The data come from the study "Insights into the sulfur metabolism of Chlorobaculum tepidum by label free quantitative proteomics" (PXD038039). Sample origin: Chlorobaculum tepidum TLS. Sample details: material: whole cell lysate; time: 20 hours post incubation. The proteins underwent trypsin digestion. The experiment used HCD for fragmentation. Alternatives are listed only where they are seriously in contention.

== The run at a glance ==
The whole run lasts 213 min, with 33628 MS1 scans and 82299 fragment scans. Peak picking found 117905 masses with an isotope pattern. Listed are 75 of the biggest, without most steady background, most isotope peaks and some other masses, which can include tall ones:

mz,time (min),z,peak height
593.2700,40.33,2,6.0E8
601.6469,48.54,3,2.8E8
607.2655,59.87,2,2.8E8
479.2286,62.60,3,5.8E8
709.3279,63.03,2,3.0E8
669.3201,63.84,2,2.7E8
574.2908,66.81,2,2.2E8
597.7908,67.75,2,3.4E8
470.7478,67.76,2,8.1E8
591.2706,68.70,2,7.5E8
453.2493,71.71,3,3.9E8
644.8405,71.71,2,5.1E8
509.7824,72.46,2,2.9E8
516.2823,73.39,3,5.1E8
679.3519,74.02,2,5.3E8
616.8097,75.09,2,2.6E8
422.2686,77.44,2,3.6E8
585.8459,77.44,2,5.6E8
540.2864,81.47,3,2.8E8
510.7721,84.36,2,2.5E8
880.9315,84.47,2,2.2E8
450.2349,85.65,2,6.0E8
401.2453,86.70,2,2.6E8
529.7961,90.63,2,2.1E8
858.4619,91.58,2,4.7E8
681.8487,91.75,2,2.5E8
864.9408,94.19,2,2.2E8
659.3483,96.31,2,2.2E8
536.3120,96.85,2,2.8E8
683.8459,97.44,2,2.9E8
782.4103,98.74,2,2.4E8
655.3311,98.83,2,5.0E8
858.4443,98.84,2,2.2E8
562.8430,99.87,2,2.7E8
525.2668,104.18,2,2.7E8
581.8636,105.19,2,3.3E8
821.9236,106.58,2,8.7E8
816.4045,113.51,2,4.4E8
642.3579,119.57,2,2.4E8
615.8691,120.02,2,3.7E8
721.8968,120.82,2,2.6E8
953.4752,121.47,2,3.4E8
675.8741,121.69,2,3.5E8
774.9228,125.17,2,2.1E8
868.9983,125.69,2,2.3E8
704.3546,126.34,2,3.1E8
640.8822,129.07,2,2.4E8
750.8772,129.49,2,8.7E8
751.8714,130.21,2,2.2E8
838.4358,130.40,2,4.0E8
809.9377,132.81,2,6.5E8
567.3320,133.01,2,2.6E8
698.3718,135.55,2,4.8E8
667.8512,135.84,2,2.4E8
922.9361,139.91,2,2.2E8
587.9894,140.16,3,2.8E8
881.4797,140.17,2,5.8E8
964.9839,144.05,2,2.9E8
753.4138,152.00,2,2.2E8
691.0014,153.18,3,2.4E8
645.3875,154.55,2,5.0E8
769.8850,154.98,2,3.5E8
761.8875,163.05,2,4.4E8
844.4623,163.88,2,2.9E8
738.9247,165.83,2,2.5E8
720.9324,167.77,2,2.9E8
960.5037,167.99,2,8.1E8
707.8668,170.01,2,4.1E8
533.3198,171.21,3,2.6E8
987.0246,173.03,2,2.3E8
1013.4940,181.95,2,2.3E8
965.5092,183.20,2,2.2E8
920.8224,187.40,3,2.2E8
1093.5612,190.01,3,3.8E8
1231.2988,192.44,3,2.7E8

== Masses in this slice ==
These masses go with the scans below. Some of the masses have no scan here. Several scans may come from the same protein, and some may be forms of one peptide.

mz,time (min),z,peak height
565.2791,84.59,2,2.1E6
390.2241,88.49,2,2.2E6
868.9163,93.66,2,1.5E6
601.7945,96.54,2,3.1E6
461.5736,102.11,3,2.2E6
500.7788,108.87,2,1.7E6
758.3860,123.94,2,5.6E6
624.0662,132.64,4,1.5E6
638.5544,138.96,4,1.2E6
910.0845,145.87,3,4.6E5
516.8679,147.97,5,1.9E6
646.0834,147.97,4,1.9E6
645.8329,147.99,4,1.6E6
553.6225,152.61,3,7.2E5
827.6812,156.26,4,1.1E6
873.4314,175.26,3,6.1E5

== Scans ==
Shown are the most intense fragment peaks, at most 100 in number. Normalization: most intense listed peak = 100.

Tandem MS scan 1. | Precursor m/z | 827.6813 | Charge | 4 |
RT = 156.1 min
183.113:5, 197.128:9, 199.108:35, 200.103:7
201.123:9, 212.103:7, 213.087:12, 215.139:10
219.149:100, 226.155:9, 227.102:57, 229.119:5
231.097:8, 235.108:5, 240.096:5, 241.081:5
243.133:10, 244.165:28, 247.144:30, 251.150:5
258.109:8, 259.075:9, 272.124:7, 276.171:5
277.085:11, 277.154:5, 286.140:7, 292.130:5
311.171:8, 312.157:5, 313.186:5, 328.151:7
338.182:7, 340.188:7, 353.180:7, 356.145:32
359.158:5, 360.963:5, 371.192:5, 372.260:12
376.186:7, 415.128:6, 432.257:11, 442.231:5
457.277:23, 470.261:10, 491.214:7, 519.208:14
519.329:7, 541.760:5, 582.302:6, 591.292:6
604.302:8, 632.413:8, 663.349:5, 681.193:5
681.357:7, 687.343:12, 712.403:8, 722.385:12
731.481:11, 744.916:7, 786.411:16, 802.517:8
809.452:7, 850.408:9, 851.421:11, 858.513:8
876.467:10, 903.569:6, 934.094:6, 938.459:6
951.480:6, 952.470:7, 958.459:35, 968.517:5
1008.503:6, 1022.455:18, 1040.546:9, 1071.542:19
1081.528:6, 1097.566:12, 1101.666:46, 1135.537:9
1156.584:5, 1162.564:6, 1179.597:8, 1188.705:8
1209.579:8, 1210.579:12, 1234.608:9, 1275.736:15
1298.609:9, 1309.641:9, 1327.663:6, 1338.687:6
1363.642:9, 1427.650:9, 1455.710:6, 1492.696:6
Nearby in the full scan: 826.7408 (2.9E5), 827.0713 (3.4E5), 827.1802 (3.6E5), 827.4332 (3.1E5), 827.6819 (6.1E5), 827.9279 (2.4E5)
Annotation: nothing assigned
Best candidate: no confident match
Part of the spectrum fits: FVEAALSHIETEQVSIEM(+15.99)SSPTTAVLFKPK/4 at m/z 827.18, with 244.165 y_2 | 247.144 b_2 | 372.260 y_3 | 376.186 b_3 | 519.329 y_4 | 632.413 y_5 | 731.481 y_6 | 802.517 y_7 | 903.569 y_8 | 968.517 b_9 | 1097.566 b_10 | 1101.666 y_10 | 1188.705 y_11 | 1275.736 y_12 | 1455.710 b_13

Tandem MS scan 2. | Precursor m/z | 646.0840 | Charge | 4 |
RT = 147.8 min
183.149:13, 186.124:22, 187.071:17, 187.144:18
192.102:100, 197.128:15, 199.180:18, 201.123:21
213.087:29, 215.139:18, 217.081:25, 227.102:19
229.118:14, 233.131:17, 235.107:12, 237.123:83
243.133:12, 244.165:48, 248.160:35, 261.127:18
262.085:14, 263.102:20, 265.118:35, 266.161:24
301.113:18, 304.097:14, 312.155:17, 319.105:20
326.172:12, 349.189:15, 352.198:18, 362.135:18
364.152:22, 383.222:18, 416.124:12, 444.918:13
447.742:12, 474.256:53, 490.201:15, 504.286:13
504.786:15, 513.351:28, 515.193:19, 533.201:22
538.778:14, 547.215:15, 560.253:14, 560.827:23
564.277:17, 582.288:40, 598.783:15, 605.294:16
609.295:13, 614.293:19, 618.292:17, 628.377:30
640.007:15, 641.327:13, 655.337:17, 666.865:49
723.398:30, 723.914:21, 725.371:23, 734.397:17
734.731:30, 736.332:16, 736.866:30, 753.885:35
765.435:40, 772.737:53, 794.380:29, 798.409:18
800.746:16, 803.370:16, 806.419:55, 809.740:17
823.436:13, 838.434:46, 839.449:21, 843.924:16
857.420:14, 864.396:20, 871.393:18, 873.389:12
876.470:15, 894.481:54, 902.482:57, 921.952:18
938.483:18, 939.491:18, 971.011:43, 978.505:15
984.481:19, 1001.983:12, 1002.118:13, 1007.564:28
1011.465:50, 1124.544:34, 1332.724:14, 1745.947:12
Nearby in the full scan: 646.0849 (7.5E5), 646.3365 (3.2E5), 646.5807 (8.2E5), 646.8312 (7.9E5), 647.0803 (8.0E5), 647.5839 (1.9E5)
Annotation: 237.123 a_2 | 244.165 y_2 | 265.118 b_2 | 326.172 internal DLP | 362.135 b_3-H2O | 364.152 internal TDF | 383.222 y_6++ | 447.742 y_7++ | 504.286 y_8++ | 504.786 y_8++ iso1 | 513.351 y_4 | 560.827 y_9++ | 628.377 y_5 | 641.327 prec-H2O++++ | 666.865 y_11++ | 734.397 y_18+++ | 734.731 y_18+++ iso1 | 765.435 y_6 | 772.737 y_19+++ | 806.419 y_20+++ | 838.434 y_14++ | 843.924 b_14++ | 876.470 y_7-H2O | 894.481 y_7 | 902.482 y_15++ | 971.011 y_16++ | 1007.564 y_8 | 1332.724 y_11
Best candidate: YTDFIHKDDLPDLLEHDRLPK at M+1
Estimated probability: 99%

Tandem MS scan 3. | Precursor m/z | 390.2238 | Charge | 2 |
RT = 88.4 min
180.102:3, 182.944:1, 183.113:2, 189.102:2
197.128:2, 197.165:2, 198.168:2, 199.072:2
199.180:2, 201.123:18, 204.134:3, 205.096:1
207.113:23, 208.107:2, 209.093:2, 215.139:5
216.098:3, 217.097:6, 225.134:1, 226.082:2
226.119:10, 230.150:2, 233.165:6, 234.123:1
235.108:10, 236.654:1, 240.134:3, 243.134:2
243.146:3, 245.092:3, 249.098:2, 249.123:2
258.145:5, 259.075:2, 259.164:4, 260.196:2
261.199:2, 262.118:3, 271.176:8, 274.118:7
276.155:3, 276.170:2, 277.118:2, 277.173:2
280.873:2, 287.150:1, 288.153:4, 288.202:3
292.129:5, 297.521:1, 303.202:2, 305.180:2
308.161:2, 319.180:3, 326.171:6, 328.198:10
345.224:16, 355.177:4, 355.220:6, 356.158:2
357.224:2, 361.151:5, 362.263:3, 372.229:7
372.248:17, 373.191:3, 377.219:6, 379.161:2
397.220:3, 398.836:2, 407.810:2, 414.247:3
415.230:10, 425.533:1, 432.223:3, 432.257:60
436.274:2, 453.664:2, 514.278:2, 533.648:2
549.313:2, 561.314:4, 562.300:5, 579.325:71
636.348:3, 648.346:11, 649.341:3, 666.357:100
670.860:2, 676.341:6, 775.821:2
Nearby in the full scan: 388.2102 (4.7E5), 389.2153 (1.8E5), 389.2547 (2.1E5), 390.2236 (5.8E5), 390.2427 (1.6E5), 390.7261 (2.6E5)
Annotation: 183.113 b_2-H2O | 201.123 b_2 | 207.113 internal SF-CO | 217.097 internal SF-H2O | 235.108 internal SF | 240.134 internal SGI-H2O | 258.145 internal SGI | 271.176 y_2-NH3 | 274.118 internal FSG-H2O | 288.202 y_2 | 292.129 internal FSG | 328.198 y_3-NH3 | 345.224 y_3 | 379.161 internal SFSG | 414.247 y_4-H2O | 415.230 y_4-NH3 | 432.257 y_4 | 561.314 y_5-H2O | 562.300 y_5-NH3 | 579.325 y_5 | 648.346 y_6-H2O | 666.357 y_6
Best candidate: LSFSGIR
Estimated probability: 99%

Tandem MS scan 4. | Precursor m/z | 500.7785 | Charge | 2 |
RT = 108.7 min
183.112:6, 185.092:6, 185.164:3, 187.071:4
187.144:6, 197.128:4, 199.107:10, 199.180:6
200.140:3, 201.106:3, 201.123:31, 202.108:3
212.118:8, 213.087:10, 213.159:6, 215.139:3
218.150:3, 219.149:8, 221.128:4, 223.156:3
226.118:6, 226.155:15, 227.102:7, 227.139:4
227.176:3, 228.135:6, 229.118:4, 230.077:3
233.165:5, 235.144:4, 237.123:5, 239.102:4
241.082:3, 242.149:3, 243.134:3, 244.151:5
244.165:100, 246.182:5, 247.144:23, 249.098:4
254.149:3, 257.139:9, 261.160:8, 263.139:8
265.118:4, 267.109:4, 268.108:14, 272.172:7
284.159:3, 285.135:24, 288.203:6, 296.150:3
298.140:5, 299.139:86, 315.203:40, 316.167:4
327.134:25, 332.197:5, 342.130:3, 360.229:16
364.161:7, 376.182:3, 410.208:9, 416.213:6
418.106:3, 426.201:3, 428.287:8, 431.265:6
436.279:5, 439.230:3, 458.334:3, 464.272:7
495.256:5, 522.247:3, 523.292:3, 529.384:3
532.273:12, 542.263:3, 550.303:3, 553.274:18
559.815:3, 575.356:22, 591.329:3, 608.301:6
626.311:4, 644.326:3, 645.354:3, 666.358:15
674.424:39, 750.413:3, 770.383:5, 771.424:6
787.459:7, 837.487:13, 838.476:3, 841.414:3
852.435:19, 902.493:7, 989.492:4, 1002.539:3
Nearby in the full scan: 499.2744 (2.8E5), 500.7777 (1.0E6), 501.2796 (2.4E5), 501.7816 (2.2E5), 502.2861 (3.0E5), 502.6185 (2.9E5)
Annotation: 226.155 y_2-H2O | 227.139 y_2-NH3 | 244.165 y_2 | 299.139 a_2 | 315.203 y_3 | 327.134 b_2 | 332.197 internal FIA | 360.229 internal VFI | 410.208 internal YVF | 426.201 b_3 | 428.287 y_4 | 431.265 internal VFIA | 523.292 internal YVFI | 575.356 y_5 | 674.424 y_6 | 837.487 y_7
Best candidate: YYVFIAPK
Estimated probability: 99%

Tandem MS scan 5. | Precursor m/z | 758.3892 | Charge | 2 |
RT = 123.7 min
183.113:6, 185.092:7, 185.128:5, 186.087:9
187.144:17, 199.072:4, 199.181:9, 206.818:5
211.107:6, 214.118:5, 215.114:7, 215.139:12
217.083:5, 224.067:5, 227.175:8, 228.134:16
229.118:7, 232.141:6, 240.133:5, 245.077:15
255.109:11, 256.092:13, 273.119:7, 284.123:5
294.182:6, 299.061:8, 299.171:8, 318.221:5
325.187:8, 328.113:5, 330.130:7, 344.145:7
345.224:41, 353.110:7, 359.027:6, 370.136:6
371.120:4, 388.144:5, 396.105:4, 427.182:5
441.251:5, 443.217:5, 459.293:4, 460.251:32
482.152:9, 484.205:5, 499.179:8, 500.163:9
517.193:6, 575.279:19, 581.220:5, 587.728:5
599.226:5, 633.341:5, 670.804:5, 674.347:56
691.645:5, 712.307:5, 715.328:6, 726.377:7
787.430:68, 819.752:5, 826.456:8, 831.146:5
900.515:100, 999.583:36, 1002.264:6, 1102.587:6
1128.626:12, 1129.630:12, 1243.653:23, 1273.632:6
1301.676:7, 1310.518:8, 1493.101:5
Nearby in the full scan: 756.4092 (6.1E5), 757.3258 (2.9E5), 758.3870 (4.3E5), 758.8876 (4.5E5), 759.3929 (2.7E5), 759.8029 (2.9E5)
Annotation: 199.072 internal TD-H2O | 199.181 internal LI-CO | 211.107 internal EV-H2O | 215.114 y_2-NH3 | 217.083 internal TD | 227.175 internal LI | 229.118 internal EV | 232.141 y_2 | 245.077 internal DE | 255.109 b_3-H2O | 256.092 b_3-NH3 | 273.119 b_3 | 330.130 internal VDD | 344.145 internal DEV | 345.224 y_3 | 370.136 b_4-H2O | 371.120 b_4-NH3 | 388.144 b_4 | 443.217 internal IVDD | 460.251 y_4 | 499.179 b_5-H2O | 500.163 b_5-NH3 | 517.193 b_5 | 575.279 y_5 | 599.226 b_6-NH3 | 674.347 y_6 | 787.430 y_7 | 900.515 y_8 | 999.583 y_9 | 1128.626 y_10 | 1129.630 y_10 iso1 | 1243.653 y_11
Best candidate: NGTDEVLIVDDLGR
Estimated probability: 99%

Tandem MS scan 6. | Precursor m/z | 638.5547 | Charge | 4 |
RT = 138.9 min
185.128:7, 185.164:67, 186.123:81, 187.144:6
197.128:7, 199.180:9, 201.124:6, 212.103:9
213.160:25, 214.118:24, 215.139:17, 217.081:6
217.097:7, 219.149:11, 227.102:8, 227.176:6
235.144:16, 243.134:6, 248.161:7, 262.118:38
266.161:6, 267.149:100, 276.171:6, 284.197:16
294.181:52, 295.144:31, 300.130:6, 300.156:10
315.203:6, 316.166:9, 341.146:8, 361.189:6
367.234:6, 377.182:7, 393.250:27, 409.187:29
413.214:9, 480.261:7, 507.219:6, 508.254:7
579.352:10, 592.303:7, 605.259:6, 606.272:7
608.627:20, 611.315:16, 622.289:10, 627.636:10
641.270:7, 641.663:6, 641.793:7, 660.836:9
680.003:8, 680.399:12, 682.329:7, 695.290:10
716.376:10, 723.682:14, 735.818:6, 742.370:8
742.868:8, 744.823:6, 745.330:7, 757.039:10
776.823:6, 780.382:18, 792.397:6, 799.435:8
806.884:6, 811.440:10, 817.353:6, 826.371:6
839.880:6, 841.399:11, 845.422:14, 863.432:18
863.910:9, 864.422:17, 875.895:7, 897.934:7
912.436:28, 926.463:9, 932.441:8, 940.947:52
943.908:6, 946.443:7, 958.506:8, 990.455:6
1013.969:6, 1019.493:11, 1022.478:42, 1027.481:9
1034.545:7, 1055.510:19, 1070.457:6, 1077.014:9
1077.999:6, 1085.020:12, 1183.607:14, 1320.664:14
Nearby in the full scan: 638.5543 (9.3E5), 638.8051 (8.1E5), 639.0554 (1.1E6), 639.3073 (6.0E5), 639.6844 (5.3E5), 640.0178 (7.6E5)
Annotation: 197.128 y_3++ | 267.149 a_2 | 276.171 y_2-H2O | 294.181 y_2 | 295.144 b_2 | 341.146 internal PNE | 361.189 internal FNV | 377.182 internal NVY | 393.250 y_3 | 409.187 b_3 | 480.261 a_4 | 508.254 b_4 | 579.352 y_5 | 592.303 y_10++ | 608.627 y_15+++ | 627.636 y_16+++ | 641.270 internal PNEYH | 660.836 y_11++ | 680.399 y_6 | 742.370 y_12++ | 742.868 y_12++ iso1 | 806.884 y_13++ | 811.440 y_7 | 863.910 y_14++ | 912.436 y_15++ | 926.463 y_8 | 932.441 y_16-NH3++ | 940.947 y_16++ | 1013.969 y_17-NH3++ | 1022.478 y_17++ | 1055.510 y_9 | 1183.607 y_10 | 1320.664 y_11
Best candidate: FFNVYGPNEYHKEDMTSVVFK
Estimated probability: 99%

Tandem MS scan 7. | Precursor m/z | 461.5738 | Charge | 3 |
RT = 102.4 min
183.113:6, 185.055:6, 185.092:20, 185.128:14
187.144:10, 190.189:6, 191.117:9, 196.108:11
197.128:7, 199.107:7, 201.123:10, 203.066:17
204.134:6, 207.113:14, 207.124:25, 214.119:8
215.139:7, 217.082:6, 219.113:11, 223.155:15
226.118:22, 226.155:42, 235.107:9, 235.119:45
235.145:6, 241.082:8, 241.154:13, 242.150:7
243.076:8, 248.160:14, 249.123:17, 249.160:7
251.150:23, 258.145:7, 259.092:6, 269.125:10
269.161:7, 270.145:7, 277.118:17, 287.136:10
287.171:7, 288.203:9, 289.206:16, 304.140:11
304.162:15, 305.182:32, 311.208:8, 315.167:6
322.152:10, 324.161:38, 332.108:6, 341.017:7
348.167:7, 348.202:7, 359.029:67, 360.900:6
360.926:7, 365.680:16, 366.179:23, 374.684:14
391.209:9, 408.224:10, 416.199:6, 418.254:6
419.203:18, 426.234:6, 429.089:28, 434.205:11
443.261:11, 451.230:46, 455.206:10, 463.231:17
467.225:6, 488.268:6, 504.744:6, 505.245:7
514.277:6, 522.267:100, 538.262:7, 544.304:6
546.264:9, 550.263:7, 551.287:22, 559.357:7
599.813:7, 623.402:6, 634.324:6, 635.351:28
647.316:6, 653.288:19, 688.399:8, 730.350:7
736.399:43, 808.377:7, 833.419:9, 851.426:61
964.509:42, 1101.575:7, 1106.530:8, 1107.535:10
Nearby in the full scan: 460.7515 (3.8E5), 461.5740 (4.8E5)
Annotation: 185.092 b_2 | 226.118 y_3++ | 287.136 y_2-NH3 | 304.140 internal SPH-H2O | 304.162 y_2 | 322.152 internal SPH | 324.161 b_6++ | 348.202 internal PHL | 365.680 b_7-H2O++ | 366.179 internal HLD | 374.684 b_7++ | 391.209 a_4 | 419.203 b_4 | 434.205 y_3-NH3 | 451.230 y_3 | 463.231 internal PHLD | 467.225 internal HLDT | 505.245 y_4-NH3 | 514.277 b_5-H2O | 522.267 y_4 | 551.287 y_9++ | 599.813 y_10++ | 634.324 y_11-H2O++ | 635.351 y_5 | 647.316 b_6 | 730.350 b_7-H2O | 736.399 y_6 | 833.419 y_7-H2O | 851.426 y_7 | 964.509 y_8 | 1101.575 y_9
Best candidate: PSPHLDTLAFER
Estimated probability: 99%

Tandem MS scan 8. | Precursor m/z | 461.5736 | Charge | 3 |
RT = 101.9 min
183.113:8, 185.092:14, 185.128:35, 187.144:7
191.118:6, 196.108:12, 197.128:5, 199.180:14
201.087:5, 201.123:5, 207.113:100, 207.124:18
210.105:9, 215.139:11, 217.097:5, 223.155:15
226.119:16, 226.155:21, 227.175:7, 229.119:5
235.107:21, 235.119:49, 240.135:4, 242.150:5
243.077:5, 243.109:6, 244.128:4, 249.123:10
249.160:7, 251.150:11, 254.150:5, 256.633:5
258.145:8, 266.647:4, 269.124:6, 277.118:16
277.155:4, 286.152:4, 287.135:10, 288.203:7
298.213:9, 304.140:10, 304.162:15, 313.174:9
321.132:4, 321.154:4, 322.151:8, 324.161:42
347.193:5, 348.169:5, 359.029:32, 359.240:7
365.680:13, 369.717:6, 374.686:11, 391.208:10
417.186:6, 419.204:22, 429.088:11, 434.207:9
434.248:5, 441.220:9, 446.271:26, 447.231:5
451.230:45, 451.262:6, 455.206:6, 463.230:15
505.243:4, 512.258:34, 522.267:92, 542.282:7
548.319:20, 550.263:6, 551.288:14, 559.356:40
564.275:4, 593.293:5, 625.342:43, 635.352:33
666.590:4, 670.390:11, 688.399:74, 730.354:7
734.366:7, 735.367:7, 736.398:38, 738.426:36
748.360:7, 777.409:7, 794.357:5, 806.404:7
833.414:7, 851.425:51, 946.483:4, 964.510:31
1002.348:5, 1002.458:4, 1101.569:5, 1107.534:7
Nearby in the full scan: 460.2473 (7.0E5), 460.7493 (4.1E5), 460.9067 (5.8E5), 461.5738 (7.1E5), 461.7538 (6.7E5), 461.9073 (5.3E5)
The same precursor as scan 7. Shared peaks include scan 7's y_3++, y_4, y_5, y_6, y_7, y_8, y_9 and y_9++.
Annotation: 185.092 b_2 | 210.105 b_4++ | 226.119 y_3++ | 254.150 a_3 | 266.647 b_5++ | 286.152 y_2-H2O | 287.135 y_2-NH3 | 304.140 internal SPH-H2O | 304.162 y_2 | 322.151 internal SPH | 324.161 b_6++ | 365.680 b_7-H2O++ | 374.686 b_7++ | 391.208 a_4 | 419.204 b_4 | 434.207 y_3-NH3 | 451.230 y_3 | 463.230 internal PHLD | 505.243 y_4-NH3 | 522.267 y_4 | 542.282 y_9-H2O++ | 551.288 y_9++ | 564.275 internal PHLDT | 635.352 y_5 | 730.354 b_7-H2O | 736.398 y_6 | 748.360 b_7 | 833.414 y_7-H2O | 851.425 y_7 | 964.510 y_8 | 1101.569 y_9
Best candidate: PSPHLDTLAFER
Estimated probability: 99%

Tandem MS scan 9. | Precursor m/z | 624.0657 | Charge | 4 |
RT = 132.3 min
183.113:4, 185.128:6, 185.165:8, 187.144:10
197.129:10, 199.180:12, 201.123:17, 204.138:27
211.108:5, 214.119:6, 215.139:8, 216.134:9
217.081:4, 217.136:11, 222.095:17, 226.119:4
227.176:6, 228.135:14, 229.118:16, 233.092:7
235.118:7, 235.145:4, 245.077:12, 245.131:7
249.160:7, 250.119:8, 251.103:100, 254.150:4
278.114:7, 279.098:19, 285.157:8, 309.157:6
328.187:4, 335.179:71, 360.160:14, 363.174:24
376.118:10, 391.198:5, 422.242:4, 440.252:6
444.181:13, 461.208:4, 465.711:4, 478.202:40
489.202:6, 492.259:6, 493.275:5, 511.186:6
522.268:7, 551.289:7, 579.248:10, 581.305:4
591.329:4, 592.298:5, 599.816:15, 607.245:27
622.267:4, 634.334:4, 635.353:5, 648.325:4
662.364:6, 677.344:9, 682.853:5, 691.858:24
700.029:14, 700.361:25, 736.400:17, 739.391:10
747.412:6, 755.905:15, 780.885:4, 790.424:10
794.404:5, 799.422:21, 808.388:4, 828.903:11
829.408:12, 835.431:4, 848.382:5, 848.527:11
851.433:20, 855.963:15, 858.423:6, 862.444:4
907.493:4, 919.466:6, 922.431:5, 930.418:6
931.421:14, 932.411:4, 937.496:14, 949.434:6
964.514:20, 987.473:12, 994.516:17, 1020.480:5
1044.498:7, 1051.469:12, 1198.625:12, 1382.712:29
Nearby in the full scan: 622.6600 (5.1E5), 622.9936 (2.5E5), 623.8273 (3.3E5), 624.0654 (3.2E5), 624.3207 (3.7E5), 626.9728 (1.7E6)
Compared with scan 7, this peptide measures about 1110.53 Da heavier. The peaks in common include scan 7's y_3++, y_4, y_5, y_6, y_7, y_8, y_9++ and y_10++.
Annotation: 226.119 y_3++ | 251.103 a_2 | 279.098 b_2 | 360.160 b_3-H2O | 391.198 internal YVQ | 489.202 b_4-NH3 | 522.268 y_4 | 551.289 y_9++ | 599.816 y_10++ | 635.353 y_5 | 682.853 y_12-H2O++ | 691.858 y_12++ | 736.400 y_6 | 755.905 y_13++ | 790.424 y_14-H2O++ | 799.422 y_14++ | 851.433 y_7 | 855.963 y_15++ | 937.496 y_16++ | 964.514 y_8 | 994.516 y_17++ | 1198.625 y_10 | 1382.712 y_12
Best candidate: DYVQNYLSKPSPHLDTLAFER
Estimated probability: 99%

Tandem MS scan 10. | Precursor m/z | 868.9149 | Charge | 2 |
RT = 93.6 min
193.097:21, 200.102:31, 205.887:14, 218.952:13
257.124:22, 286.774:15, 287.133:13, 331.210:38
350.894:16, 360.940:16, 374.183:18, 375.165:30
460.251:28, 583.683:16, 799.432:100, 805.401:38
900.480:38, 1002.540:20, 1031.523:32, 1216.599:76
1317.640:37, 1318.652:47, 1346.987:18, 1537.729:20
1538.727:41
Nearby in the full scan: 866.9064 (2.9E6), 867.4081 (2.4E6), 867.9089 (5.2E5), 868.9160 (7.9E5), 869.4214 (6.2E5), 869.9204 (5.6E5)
Annotation: 200.102 b_2 | 257.124 b_3 | 287.133 internal TGQ | 331.210 y_3 | 460.251 y_4 | 799.432 y_7 | 900.480 y_8 | 1031.523 y_9 | 1216.599 y_11 | 1317.640 y_12 | 1318.652 y_12 iso1 | 1537.729 y_14
Best candidate: QAGYTGQMTPLEEGVR
Estimated probability: 99%

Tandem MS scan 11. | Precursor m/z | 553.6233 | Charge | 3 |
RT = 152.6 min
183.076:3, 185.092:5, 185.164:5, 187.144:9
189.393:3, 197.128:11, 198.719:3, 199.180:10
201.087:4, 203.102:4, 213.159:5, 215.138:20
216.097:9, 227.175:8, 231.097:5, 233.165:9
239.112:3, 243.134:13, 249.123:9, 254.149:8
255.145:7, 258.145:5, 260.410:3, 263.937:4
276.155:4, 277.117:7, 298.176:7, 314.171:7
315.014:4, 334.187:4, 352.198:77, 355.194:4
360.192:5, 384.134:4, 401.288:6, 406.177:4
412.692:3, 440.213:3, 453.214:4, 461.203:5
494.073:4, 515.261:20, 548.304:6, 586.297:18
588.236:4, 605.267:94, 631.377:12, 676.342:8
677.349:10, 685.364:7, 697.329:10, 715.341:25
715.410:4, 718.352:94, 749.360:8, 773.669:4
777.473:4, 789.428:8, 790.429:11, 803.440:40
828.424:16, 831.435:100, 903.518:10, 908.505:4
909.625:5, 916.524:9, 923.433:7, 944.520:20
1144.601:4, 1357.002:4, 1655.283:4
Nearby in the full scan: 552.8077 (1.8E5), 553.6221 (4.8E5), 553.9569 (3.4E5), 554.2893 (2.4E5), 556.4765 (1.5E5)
Annotation: 183.076 internal EA-H2O | 197.128 internal PV | 199.180 internal LL-CO | 201.087 internal EA | 215.138 internal LE-CO | 227.175 internal LL | 243.134 internal LE | 255.145 y_2 | 314.171 internal LEA | 334.187 y_3-H2O | 352.198 y_3 | 360.192 internal YPV | 461.203 internal EAYP | 515.261 y_4 | 586.297 y_5 | 588.236 b_5-NH3 | 605.267 b_5 | 697.329 y_6-H2O | 715.341 y_6 | 718.352 b_6 | 803.440 a_7 | 828.424 y_7 | 831.435 b_7 | 916.524 a_8 | 944.520 b_8 | 1144.601 b_10
Best candidate: RFGEDLLLEAYPVH
Estimated probability: 99%

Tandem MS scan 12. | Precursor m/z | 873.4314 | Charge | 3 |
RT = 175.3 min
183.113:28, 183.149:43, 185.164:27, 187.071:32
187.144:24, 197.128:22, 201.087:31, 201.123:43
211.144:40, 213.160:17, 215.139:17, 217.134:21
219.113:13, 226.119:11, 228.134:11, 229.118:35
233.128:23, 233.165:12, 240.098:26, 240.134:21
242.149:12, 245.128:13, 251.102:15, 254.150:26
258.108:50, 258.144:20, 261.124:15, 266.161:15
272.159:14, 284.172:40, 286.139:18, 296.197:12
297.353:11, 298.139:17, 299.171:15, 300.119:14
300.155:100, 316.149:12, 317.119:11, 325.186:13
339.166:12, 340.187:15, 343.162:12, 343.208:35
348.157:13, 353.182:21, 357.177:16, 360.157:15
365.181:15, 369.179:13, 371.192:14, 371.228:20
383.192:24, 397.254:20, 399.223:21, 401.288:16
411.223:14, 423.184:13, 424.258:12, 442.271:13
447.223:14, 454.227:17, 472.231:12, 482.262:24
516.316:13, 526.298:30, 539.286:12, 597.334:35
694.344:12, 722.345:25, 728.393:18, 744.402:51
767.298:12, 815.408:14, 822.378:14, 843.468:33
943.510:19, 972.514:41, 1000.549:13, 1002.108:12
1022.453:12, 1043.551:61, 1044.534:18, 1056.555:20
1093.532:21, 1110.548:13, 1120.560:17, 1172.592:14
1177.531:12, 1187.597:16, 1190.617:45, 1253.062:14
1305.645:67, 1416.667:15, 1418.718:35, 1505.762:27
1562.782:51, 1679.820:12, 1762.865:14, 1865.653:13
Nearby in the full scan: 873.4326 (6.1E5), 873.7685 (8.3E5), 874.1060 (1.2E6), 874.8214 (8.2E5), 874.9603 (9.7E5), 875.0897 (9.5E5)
Annotation: 240.098 internal GEA-H2O | 240.134 internal TVG-H2O | 258.108 internal GEA | 258.144 internal TVG | 266.161 y_2-H2O | 272.159 a_3 | 284.172 y_2 | 286.139 internal VGE | 298.139 internal SLD-H2O | 299.171 y_5++ | 300.155 b_3 | 316.149 internal SLD | 348.157 internal FAE | 357.177 internal VGEA | 371.228 a_4 | 397.254 y_3 | 399.223 b_4 | 447.223 internal LDFA | 526.298 y_4 | 597.334 y_5 | 744.402 y_6 | 843.468 y_7 | 972.514 y_8 | 1043.551 y_9 | 1110.548 y_21++ | 1190.617 y_10 | 1305.645 y_11 | 1418.718 y_12 | 1505.762 y_13 | 1562.782 y_14 | 1762.865 y_16
Best candidate: GIEVATVGEAEGSLDFAEVFAELHK
Estimated probability: 90%

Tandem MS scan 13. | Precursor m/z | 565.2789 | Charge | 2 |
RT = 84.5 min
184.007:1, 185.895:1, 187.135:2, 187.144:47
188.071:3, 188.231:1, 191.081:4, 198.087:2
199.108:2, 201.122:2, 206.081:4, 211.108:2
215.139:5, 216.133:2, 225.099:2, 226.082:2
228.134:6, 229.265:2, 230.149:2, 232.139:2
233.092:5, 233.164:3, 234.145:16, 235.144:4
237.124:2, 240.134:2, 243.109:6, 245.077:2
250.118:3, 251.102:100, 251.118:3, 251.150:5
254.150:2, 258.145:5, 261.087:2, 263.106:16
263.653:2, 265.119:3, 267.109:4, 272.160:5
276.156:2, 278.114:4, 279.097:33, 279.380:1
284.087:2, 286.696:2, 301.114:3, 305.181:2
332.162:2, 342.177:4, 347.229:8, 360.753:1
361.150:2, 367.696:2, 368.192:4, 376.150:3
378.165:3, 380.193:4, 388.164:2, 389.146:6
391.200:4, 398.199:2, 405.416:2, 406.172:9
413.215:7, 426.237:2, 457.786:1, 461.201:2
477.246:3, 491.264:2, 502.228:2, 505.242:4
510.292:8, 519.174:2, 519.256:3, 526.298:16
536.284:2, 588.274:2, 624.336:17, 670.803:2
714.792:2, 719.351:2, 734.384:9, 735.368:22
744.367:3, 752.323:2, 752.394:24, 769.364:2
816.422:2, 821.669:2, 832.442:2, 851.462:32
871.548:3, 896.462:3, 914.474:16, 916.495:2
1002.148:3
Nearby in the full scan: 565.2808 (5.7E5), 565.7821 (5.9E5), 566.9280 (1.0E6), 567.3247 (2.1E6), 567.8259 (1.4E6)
Annotation: 201.122 internal LS | 216.133 y_2-H2O | 228.134 internal VQ | 234.145 y_2 | 243.109 internal QN | 250.118 internal NY-CO | 251.102 a_2 | 261.087 b_2-H2O | 278.114 internal NY | 279.097 b_2 | 342.177 internal VQN | 347.229 y_3 | 367.696 y_6-H2O++ | 378.165 b_3 | 391.200 internal YVQ | 406.172 internal QNY | 426.237 y_7++ | 505.242 internal YVQN | 510.292 y_4 | 519.256 internal QNYL | 624.336 y_5 | 734.384 y_6-H2O | 735.368 y_6-NH3 | 752.394 y_6 | 851.462 y_7
Best candidate: DYVQNYLSK
Estimated probability: 99%

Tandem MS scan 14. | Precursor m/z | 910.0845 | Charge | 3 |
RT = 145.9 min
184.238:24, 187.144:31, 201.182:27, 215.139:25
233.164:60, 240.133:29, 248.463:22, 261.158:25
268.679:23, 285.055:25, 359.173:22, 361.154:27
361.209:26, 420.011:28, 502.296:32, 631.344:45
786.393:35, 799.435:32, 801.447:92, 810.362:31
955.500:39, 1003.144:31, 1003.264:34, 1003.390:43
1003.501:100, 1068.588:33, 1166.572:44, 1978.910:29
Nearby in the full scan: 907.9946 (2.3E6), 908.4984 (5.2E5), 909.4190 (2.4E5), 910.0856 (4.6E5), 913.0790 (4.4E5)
Annotation: 233.164 a_2 | 261.158 b_2 | 502.296 y_4 | 631.344 y_5 | 801.447 y_7 | 1003.501 y_9 | 1166.572 y_10
Best candidate: FIYASSAATFGDGSEGYSDGIEVLDR at M+1
Estimated probability: 60%

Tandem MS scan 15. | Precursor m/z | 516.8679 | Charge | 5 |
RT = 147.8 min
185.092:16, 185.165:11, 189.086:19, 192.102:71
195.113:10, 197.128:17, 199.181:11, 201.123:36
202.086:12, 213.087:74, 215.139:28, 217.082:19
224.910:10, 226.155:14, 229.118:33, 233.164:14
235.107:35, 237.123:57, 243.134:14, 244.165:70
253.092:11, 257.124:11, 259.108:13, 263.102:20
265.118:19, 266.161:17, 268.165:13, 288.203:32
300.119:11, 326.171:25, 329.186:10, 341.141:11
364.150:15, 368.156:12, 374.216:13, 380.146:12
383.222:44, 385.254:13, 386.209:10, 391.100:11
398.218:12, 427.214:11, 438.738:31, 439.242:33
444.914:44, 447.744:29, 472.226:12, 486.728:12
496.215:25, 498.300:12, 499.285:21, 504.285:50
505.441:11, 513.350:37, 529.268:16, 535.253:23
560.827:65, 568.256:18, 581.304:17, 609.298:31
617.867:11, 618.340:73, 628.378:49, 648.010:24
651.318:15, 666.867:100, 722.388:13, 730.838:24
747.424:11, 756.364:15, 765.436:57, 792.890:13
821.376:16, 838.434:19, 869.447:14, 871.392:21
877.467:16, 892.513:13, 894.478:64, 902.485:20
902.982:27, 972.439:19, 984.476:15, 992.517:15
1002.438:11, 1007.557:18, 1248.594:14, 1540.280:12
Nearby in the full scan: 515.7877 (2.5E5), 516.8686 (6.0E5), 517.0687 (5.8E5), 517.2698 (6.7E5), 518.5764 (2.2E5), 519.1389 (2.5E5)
Annotation: 185.092 internal PD-CO | 189.086 internal TD-CO | 201.123 internal DL-CO | 213.087 internal PD | 215.139 internal LE-CO | 217.082 internal TD | 226.155 y_2-H2O | 229.118 internal DL | 235.107 internal DF-CO | 237.123 a_2 | 243.134 internal LE | 244.165 y_2 | 253.092 internal HD | 263.102 internal DF | 265.118 b_2 | 266.161 internal HK | 326.171 internal DLP | 364.150 internal TDF | 374.216 y_9+++ | 380.146 b_3 | 383.222 y_6++ | 398.218 internal FIH | 438.738 y_7-H2O++ | 439.242 y_7-H2O++ iso1 | 444.914 y_11+++ | 447.744 y_7++ | 496.215 internal HKDD | 504.285 y_8++ | 513.350 y_4 | 560.827 y_9++ | 568.256 b_9++ | 618.340 y_10++ | 628.378 y_5 | 666.867 y_11++ | 730.838 b_12++ | 747.424 y_6-H2O | 765.436 y_6 | 838.434 y_14++ | 894.478 y_7 | 902.485 y_15++ | 902.982 y_15++ iso1 | 1007.557 y_8 | 1248.594 b_10
Best candidate: YTDFIHKDDLPDLLEHDRLPK
Estimated probability: 99%

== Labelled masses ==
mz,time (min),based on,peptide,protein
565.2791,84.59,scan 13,DYVQNYLSK,rfaD
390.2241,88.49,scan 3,LSFSGIR,ribD
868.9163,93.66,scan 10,QAGYTGQMTPLEEGVR,rfaD
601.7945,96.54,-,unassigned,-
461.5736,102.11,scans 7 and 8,PSPHLDTLAFER,rfaD
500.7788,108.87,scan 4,YYVFIAPK,ribD
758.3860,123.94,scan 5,NGTDEVLIVDDLGR,rfaD
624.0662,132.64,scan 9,DYVQNYLSKPSPHLDTLAFER,rfaD
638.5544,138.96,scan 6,FFNVYGPNEYHKEDMTSVVFK,rfaD
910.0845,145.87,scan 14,FIYASSAATFGDGSEGYSDGIEVLDR at M+1 (uncertain),"rfaD, if the peptide is right"
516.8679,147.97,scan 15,YTDFIHKDDLPDLLEHDRLPK,rfaD
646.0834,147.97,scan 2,YTDFIHKDDLPDLLEHDRLPK at M+1,rfaD
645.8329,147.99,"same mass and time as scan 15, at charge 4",YTDFIHKDDLPDLLEHDRLPK,rfaD
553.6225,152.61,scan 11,RFGEDLLLEAYPVH,ribD
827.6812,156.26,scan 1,unassigned,-
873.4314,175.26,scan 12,GIEVATVGEAEGSLDFAEVFAELHK,ribD

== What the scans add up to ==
- Scans 2, 5, 6, 7, 8, 9, 10, 13 and 15: 7 peptides of ADP-L-glycero-D-manno-heptose-6-epimerase (rfaD, Q8KCZ9). These scans cover residues 22-35, 49-69, 169-189 and 295-331 of its 332 residues. Scan 14 may belong here too.
- Scans 3, 4, 11 and 12: 4 peptides of Riboflavin biosynthesis protein RibD (ribD, Q8KEE2). These scans cover residues 271-295, 322-329 and 353-373 of its 373 residues.